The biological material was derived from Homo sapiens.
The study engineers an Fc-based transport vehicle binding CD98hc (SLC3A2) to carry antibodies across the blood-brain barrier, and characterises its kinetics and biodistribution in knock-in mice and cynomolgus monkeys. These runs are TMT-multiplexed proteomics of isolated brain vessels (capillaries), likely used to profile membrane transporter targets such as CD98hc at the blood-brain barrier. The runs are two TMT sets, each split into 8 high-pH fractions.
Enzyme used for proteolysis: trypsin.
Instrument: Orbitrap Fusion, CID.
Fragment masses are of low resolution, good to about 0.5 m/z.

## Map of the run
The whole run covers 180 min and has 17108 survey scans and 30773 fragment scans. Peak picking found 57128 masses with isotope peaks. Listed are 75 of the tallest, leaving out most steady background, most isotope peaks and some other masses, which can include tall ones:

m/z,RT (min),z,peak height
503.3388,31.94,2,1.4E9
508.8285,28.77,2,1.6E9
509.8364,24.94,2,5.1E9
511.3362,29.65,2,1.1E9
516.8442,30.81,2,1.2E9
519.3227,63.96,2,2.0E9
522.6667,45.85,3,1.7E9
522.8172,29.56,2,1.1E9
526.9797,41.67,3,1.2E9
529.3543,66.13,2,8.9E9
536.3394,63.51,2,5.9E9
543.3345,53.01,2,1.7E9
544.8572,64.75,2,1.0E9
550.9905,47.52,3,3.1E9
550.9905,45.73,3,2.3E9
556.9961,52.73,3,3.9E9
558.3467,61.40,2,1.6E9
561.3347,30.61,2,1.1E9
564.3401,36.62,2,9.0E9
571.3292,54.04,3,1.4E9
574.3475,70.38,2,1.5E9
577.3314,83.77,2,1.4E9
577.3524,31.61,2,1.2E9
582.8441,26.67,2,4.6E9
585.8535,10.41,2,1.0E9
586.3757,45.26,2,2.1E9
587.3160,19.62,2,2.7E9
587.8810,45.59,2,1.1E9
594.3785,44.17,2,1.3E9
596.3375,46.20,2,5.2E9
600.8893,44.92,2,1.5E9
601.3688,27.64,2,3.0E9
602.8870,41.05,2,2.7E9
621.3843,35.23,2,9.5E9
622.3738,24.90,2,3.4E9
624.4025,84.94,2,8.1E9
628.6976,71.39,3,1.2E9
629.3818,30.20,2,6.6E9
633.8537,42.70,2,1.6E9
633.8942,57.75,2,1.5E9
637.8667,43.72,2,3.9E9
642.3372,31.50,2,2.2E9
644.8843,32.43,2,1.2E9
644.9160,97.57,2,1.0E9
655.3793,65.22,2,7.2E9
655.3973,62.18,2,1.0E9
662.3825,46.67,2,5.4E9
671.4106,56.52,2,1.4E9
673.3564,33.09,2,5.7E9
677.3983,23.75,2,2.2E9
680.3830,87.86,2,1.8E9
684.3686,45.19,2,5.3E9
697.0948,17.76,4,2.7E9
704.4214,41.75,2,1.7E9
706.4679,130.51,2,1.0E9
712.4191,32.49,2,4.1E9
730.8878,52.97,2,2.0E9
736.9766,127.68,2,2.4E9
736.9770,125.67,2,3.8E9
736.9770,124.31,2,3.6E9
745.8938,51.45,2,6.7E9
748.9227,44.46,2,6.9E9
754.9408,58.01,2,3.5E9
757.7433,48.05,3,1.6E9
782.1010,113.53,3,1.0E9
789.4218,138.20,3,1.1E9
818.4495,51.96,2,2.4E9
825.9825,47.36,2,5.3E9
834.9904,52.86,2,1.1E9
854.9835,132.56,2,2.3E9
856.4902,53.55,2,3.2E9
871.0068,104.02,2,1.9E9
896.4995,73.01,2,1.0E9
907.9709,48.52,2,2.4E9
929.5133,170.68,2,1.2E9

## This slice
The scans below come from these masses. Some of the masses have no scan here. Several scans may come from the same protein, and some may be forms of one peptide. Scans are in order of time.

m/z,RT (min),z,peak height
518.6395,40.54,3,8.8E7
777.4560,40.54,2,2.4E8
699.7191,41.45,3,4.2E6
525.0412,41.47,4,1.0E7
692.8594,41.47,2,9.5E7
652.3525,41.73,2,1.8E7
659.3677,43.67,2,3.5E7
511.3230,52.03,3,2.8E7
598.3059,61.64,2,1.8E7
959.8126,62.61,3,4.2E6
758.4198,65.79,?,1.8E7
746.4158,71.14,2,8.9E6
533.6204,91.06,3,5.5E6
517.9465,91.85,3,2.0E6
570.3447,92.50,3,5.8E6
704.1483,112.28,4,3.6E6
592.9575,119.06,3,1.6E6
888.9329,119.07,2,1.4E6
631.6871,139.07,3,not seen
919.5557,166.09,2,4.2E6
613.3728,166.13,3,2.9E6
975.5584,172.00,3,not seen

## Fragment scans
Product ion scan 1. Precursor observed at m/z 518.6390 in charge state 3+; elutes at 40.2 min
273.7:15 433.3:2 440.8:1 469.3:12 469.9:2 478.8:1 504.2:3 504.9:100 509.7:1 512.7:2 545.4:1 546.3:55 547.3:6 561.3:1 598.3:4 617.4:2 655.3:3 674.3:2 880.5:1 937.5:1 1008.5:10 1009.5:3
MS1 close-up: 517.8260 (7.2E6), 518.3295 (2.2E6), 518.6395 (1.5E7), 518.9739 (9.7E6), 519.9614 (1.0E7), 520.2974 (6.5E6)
Best hit: AIRQQDPGAALGK(+229.16) (90%)
Peak annotations:
b10++: 504.9
y3: 546.3
y3++: 273.7
b4 or b9++: 469.3
b10: 1008.5
y3 iso1: 547.3
y10-H2O++: 598.3
b10 iso1: 1009.5
y2: 433.3
precursor-H2O+++: 512.7
y4: 617.4
b9: 937.5

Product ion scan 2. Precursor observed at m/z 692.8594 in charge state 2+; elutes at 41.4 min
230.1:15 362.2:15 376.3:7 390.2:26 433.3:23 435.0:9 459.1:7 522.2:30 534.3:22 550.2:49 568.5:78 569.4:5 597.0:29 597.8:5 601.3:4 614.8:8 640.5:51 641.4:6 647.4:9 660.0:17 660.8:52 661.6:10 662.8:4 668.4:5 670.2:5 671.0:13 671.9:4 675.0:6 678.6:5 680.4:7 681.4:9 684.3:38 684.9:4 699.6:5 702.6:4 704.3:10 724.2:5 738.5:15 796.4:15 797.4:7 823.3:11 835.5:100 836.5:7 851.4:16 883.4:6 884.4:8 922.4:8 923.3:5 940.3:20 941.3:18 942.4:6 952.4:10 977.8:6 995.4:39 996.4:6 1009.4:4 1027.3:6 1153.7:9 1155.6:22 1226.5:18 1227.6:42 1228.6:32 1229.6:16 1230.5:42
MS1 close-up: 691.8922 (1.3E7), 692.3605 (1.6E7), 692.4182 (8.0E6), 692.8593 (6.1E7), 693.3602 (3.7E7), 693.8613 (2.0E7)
Best hit: (+229.16)-C(+57.02)C(+57.02)PGFTGK(+229.16) (99%)
Peak annotations:
y6: 835.5
b2: 550.2
y7: 995.4
precursor-H2O++: 684.3
a2: 522.2
b1: 390.2
y2: 433.3
y3: 534.3
b5: 851.4
a1: 362.2
y5: 738.5
b4: 704.3
b6: 952.4
b3: 647.4
y4: 681.4
y1: 376.3
y6 iso1: 836.5
y7 iso1: 996.4
b7: 1009.4

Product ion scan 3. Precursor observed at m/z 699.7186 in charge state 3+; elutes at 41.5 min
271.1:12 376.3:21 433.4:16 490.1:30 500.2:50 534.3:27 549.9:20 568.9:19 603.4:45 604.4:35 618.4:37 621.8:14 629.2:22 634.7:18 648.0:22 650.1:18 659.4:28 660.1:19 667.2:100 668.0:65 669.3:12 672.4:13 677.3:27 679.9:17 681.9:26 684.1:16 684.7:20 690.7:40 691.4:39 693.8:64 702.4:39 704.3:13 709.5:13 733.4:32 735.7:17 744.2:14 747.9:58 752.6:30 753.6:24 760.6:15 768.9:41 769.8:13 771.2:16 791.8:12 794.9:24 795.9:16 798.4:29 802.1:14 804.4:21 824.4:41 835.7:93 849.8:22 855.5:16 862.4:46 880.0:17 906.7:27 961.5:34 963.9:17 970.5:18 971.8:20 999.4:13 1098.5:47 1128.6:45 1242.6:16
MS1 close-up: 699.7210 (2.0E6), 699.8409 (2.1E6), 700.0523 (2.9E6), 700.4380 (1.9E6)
Best hit: (+229.16)-VQNNLYHHC(+57.02)VINK(+229.16) (99%)
Peak annotations:
precursor-H2O+++: 693.8
b10++: 747.9
y6++: 500.2
b7: 1098.5
y5: 862.4
y3: 603.4
y4: 702.4
b8++: 618.4
b6: 961.5
y2: 490.1
b5: 798.4
y1: 376.3
b11++: 804.4
b7++: 549.9
y7++: 568.9
y8++: 650.1
y6: 999.4

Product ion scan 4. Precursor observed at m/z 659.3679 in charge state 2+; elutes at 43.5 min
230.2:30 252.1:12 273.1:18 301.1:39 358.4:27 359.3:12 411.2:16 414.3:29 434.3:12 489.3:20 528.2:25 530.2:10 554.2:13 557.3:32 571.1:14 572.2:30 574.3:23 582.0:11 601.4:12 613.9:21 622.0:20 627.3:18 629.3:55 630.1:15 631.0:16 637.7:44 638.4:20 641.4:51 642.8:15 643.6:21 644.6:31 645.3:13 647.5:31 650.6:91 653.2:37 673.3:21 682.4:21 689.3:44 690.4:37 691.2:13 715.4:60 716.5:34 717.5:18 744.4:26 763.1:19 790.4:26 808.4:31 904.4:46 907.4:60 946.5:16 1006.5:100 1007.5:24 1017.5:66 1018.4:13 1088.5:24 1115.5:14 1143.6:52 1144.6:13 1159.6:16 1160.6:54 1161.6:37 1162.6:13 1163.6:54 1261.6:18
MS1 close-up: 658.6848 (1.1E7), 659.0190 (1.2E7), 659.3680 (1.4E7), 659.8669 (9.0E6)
Best hit: (+229.16)-ALC(+57.02)AYVVHR (99%)
Peak annotations:
b7: 1006.5
precursor-H2O++: 650.6
y8: 1017.5
b6: 907.4
b8: 1143.6
y7: 904.4
b1: 301.1
b5: 808.4
b2: 414.3
b5-H2O: 790.4
y6: 744.4
b7 iso1: 1007.5
b3: 574.3
y5: 673.3
b4-H2O: 627.3
a1: 273.1
y3: 411.2
b8 iso1: 1144.6
y8 iso1: 1018.4
b4: 645.3

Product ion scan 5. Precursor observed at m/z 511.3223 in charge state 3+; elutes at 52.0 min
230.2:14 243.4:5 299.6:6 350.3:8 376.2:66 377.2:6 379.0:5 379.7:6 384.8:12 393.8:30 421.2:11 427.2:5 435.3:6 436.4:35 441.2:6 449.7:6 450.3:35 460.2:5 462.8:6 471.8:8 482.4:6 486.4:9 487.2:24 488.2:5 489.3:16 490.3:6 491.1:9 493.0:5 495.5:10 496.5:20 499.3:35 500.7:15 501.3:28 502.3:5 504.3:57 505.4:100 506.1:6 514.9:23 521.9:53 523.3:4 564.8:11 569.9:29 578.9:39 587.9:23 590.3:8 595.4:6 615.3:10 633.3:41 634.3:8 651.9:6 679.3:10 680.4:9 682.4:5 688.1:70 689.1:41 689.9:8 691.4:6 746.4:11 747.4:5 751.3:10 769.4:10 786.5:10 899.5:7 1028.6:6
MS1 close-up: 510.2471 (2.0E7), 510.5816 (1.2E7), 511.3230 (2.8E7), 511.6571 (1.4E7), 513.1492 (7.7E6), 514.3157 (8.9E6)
Best hit: (+229.16)-RIISSIEQK(+229.16) (99%)
Peak annotations:
precursor-H2O+++: 505.4
y1: 376.2
y2: 504.3
y3: 633.3
b8++: 578.9
b2: 499.3
b6++: 450.3
b5++: 393.8
b8-H2O++: 569.9
y2-NH3: 487.2
b7++: 514.9
b5-H2O++: 384.8
y8-H2O++: 564.8
y4: 746.4
b5-NH3: 769.4
b5: 786.5
y3-H2O: 615.3
y2-H2O: 486.4
y3 iso1: 634.3
b4++: 350.3
b6: 899.5
y1 iso1: 377.2
b7: 1028.6
b2-NH3: 482.4
b3-NH3: 595.4
b6-H2O++: 441.2
y4 iso1: 747.4
y2-NH3 iso1: 488.2

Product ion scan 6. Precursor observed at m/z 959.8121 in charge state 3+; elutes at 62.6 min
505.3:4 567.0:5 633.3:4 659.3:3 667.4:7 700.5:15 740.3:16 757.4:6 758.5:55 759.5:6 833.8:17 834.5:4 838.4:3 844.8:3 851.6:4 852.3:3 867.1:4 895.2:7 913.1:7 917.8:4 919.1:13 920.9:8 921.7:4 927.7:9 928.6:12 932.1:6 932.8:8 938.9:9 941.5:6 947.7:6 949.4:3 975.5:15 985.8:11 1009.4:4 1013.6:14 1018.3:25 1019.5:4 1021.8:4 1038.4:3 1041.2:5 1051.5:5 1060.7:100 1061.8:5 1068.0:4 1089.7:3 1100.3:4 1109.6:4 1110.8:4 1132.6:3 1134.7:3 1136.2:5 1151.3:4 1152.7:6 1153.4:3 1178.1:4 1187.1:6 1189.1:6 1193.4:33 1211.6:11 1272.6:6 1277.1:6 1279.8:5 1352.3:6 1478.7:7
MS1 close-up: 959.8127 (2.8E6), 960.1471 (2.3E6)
Best hit: (+229.16)-QTISVP(+15.99)GP(+15.99)P(+15.99)GPP(+15.99)GPP(+15.99)GPP(+15.99)GTMGASSGVR (30%); (+229.16)-QTISVP(+15.99)GP(+15.99)P(+15.99)GPP(+15.99)GPP(+15.99)GPPGTM(+15.99)GASSGVR (5%)
Peak annotations for the first candidate:
y23++: 1060.7
b5: 758.5
y11-NH3: 1018.3
y18++: 833.8
b5-H2O or b13++: 740.3
y15++: 700.5
y21++: 975.5
a8: 1013.6
y20++: 919.1
b7: 928.6
b10: 1211.6
b13: 1478.7
b5 iso1: 759.5
b23++: 1187.1
b27++: 1352.3
y7: 633.3
y11-NH3 iso1: 1019.5
y5: 505.3
b4: 659.3
y12: 1132.6

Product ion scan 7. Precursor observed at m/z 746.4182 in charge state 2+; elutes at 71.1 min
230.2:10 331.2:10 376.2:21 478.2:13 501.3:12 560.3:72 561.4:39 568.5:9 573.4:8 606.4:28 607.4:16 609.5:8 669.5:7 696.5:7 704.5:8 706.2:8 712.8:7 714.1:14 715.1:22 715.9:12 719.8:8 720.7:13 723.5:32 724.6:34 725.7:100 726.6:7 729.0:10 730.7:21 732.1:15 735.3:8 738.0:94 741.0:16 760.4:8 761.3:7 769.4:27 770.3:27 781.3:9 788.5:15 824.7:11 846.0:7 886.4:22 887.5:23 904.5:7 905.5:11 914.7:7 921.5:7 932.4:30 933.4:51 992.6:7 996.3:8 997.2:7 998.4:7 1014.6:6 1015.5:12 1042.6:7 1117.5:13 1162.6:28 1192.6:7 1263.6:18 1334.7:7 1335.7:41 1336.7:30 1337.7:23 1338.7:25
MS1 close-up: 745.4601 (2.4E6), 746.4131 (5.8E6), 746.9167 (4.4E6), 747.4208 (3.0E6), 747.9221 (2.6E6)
Best hit: (+229.16)-TFQYYPSK(+229.16) (99%)
Peak annotations:
y3: 560.3
y4: 723.5
b5: 932.4
b3: 606.4
b4: 769.4
y5: 886.4
y1: 376.2
b2: 478.2
b1: 331.2
a5: 904.5
y6: 1014.6

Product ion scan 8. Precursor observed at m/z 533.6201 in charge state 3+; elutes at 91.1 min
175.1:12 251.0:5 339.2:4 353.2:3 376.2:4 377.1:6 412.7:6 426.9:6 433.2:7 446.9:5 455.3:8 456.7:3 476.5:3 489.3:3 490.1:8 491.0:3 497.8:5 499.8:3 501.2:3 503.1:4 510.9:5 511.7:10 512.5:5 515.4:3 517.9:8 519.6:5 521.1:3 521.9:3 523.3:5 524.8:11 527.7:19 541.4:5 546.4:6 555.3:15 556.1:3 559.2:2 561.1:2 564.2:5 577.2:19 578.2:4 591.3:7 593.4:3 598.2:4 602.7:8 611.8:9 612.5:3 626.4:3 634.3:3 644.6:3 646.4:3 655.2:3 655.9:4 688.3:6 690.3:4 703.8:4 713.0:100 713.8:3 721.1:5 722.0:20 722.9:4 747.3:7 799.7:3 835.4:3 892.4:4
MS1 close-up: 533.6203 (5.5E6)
Best hit: (+229.16)-RDGFFGLSISDR (99%)
Peak annotations:
b11++: 713.0
y5: 577.2
precursor-H2O+++: 527.7
b8++: 555.3
y1: 175.1
b7++: 511.7
b9++: 611.8
y4: 490.1
y7: 747.3
b4-NH3: 688.3
y3: 377.1
y5 iso1: 578.2
y6: 690.3
b5-NH3: 835.4
y4 iso1: 491.0
b2: 501.2
y5-H2O: 559.2

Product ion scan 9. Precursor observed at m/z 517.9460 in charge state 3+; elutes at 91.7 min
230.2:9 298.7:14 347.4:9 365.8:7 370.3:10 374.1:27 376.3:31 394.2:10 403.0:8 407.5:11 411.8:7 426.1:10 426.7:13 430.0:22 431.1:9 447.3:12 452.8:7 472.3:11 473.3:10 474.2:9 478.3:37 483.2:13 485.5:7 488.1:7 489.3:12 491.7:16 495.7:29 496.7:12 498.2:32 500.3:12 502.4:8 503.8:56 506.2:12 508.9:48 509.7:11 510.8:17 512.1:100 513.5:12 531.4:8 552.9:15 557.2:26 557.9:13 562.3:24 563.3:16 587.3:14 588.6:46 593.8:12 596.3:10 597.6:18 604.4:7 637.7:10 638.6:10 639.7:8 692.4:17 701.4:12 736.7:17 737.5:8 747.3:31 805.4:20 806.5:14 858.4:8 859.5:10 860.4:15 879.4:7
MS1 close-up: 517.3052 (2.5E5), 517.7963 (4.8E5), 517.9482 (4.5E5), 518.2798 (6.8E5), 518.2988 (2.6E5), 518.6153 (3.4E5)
Best hit: (+229.16)-C(+57.02)VELGAYGQAVR (45%)
Peak annotations:
b2: 489.3
b6: 859.5
y6++: 347.4
b9++: 604.4

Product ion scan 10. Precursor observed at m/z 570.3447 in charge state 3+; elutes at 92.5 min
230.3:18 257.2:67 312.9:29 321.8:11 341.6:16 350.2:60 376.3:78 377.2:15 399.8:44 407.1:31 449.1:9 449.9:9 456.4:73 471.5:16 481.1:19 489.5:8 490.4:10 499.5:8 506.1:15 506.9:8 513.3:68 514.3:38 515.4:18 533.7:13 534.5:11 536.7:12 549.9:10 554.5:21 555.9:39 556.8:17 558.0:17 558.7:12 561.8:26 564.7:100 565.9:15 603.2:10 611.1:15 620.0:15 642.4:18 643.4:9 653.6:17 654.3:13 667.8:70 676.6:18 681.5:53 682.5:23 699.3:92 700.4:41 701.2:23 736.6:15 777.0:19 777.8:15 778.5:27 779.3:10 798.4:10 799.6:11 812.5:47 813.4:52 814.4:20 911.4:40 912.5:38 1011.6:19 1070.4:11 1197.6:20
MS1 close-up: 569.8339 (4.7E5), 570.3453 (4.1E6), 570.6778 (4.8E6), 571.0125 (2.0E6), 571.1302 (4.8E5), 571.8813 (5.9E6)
Best hit: (+229.16)-QLPIMVVGEHK(+229.16) (99%)
Peak annotations:
precursor-H2O+++: 564.7
y4: 699.3
y1: 376.3
b6++: 456.4
b10++: 667.8
y2: 513.3
y2++: 257.2
y4++: 350.2
b4: 681.5
b5: 812.5
y5++: 399.8
y4 iso1: 700.4
b6: 911.4
b5++: 407.1
b4 iso1: 682.5
y7-NH3: 1011.6
y10++: 676.6
y3: 642.4
y1 iso1: 377.2
y9++: 620.0
y3++: 321.8
b8++: 534.5
y5: 798.4
y6++: 449.1
y3 iso1: 643.4

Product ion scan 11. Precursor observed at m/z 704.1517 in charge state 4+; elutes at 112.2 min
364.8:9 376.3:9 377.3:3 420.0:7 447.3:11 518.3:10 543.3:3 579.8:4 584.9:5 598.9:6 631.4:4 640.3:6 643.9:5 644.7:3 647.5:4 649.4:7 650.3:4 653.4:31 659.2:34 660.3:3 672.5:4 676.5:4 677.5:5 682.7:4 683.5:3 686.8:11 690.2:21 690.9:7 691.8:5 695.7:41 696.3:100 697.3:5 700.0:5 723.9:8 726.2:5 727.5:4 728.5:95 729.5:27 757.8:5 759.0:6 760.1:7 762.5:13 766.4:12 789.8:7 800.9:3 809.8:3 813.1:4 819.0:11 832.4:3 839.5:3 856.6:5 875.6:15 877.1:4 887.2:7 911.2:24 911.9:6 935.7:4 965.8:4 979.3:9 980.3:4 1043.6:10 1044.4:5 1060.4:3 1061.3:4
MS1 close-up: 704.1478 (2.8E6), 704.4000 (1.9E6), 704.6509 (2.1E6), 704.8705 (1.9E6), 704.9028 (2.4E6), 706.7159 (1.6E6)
Best hit: (+229.16)-ALEGC(+57.02)SPDHTIILLAHQPLAAK(+229.16) (99%)
Peak annotations:
b17+++: 696.3
y5: 728.5
b16+++: 653.4
y5 iso1: 729.5
b15++: 911.2
b14++: 875.6
b12++: 762.5
b19+++: 766.4
y2: 447.3
b13++: 819.0
b17++: 1043.6
y3: 518.3
y5++: 364.8
b16++: 979.3
y1: 376.3
y12++: 759.0
y6: 856.6
y15++: 935.7
y4: 631.4
y1 iso1: 377.3
b3: 543.3

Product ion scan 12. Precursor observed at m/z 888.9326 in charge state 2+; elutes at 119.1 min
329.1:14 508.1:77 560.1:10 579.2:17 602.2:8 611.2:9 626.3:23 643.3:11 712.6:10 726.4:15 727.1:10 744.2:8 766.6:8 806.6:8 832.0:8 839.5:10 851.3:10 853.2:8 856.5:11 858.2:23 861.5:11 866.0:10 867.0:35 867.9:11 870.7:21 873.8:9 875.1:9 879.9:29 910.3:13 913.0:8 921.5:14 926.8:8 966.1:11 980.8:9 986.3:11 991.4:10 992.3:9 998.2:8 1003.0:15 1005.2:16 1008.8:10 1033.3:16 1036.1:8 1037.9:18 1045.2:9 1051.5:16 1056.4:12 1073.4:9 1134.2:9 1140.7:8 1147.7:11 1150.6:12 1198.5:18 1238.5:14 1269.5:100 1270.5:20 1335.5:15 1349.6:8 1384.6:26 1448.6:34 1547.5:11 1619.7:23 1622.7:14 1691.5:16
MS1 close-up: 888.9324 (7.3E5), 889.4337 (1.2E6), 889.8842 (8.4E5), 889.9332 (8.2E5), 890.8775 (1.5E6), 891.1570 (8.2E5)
Best hit: (+229.16)-YDAFC(+57.02)FTSNLPGR (99%)
Peak annotations:
y11: 1269.5
b2: 508.1
b10: 1448.6
precursor-H2O++: 879.9
y12: 1384.6
y11-H2O++ or y6-NH3: 626.3
y11 iso1: 1270.5
y10: 1198.5
b3: 579.2
y9: 1051.5
b6: 1033.3
b9: 1335.5
b4 or y7-H2O: 726.4
y3: 329.1
y6: 643.3
y7: 744.2

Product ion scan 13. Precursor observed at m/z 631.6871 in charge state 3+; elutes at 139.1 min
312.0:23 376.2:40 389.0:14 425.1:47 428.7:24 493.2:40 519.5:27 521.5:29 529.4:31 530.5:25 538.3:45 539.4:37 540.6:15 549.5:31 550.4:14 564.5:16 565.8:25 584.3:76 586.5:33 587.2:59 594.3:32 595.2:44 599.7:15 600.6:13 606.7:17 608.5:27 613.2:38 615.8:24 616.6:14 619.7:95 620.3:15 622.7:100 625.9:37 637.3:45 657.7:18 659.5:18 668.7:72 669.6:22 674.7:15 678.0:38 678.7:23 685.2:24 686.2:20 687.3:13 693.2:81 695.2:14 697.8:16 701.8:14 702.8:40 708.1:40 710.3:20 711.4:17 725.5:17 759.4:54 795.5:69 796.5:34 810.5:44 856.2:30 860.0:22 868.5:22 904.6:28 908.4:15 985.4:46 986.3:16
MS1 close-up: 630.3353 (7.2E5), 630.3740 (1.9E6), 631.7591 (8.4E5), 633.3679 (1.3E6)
Best hit: (+229.16)-GGSYVYELSAVLIHR (99%)
Peak annotations:
b5: 693.2
y7: 795.5
y3: 425.1
b7: 985.4
y4: 538.3
y5: 637.3
b7++: 493.2
precursor-H2O+++: 625.9
y7 iso1: 796.5
b4: 594.3
y9++: 519.5
y2: 312.0
b14++: 860.0
b7 iso1: 986.3
y8: 908.4

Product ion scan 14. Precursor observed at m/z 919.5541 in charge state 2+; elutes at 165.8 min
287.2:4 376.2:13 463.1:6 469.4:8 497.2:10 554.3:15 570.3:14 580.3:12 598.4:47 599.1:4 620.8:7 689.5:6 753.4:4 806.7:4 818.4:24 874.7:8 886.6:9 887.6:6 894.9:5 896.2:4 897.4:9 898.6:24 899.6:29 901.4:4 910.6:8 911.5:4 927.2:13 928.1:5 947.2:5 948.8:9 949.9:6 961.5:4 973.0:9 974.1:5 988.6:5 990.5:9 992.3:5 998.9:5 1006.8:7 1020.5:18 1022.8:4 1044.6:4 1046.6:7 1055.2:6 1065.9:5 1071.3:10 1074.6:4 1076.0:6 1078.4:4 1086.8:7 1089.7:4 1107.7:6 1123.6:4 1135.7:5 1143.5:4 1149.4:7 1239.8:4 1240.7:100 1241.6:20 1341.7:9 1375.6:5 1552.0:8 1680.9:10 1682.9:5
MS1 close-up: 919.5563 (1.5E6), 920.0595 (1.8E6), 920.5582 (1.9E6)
Best hit: (+229.16)-GPLTPPLDEILSK(+229.16) (99%)
Peak annotations:
y9: 1240.7
b4: 598.4
y5: 818.4
y9 iso1: 1241.6
b8: 1020.5
a4: 570.3
y1: 376.2
b4-H2O: 580.3
b3: 497.2
y10: 1341.7
y12: 1552.0
a3: 469.4
precursor-H2O++: 910.6
y7: 1046.6
b9: 1149.4
y9++: 620.8
y4: 689.5
y2: 463.1
b11: 1375.6
y8: 1143.5
b1: 287.2

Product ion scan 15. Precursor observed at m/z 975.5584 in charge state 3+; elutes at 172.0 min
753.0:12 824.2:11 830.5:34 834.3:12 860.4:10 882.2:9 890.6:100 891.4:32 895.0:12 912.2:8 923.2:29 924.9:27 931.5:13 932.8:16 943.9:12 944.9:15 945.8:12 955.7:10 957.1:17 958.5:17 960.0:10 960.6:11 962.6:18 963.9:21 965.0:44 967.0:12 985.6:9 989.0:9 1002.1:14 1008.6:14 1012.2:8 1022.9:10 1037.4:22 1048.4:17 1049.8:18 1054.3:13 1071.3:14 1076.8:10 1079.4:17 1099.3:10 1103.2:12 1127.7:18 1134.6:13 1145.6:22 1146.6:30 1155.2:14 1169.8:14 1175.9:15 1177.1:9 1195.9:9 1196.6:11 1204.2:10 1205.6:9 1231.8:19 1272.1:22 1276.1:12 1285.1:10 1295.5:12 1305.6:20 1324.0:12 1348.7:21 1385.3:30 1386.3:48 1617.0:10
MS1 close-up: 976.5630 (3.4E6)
Best hit: (+229.16)-SFAMSAVITEGVK(+229.16)PTLSELEK(+229.16) (99%)
Peak annotations:
b13++: 890.6
y11++: 830.5
b7: 923.2
y8: 1145.6
y7: 1048.4
y13++: 944.9
y5: 834.3
b6: 824.2

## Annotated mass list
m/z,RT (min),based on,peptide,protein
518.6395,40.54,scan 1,AIRQQDPGAALGK(+229.16),ACSS3
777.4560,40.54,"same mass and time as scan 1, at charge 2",AIRQQDPGAALGK(+229.16),ACSS3
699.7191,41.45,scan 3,(+229.16)-VQNNLYHHC(+57.02)VINK(+229.16),NUP160
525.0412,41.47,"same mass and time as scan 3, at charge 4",(+229.16)-VQNNLYHHC(+57.02)VINK(+229.16),NUP160
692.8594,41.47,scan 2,(+229.16)-C(+57.02)C(+57.02)PGFTGK(+229.16),EMILIN3
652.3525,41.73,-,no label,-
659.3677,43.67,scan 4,(+229.16)-ALC(+57.02)AYVVHR,EMILIN3
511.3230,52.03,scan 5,(+229.16)-RIISSIEQK(+229.16),YWHAE
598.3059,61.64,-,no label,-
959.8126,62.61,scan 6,(+229.16)-QTISVP(+15.99)GP(+15.99)P(+15.99)GPP(+15.99)GPP(+15.99)GPP(+15.99)GTMGASSGVR (only a guess),"COL18A1, if the peptide is right"
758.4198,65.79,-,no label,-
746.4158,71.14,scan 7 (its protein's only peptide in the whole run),(+229.16)-TFQYYPSK(+229.16),GALNT15 (rests on one peptide)
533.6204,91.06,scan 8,(+229.16)-RDGFFGLSISDR,LAMB2
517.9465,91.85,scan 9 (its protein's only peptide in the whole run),(+229.16)-C(+57.02)VELGAYGQAVR (only a guess),"VPS51, if the peptide is right (rests on one peptide)"
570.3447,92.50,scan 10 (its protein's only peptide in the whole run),(+229.16)-QLPIMVVGEHK(+229.16),WDR47 (rests on one peptide)
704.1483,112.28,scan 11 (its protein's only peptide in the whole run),(+229.16)-ALEGC(+57.02)SPDHTIILLAHQPLAAK(+229.16),TMPPE (rests on one peptide)
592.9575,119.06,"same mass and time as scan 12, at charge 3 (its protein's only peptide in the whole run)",(+229.16)-YDAFC(+57.02)FTSNLPGR,HAPLN4 (rests on one peptide)
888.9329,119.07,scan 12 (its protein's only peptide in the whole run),(+229.16)-YDAFC(+57.02)FTSNLPGR,HAPLN4 (rests on one peptide)
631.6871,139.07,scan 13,(+229.16)-GGSYVYELSAVLIHR,USP48
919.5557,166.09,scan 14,(+229.16)-GPLTPPLDEILSK(+229.16),EMILIN3
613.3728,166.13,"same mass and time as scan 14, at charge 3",(+229.16)-GPLTPPLDEILSK(+229.16),EMILIN3
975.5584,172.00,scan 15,(+229.16)-SFAMSAVITEGVK(+229.16)PTLSELEK(+229.16),SUPT5H

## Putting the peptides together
- Scans 2, 4 and 14: 3 peptides of EMILIN-3 (EMILIN3, Q9NT22). These scans cover residues 57-65, 120-127 and 242-254 of its 766 residues.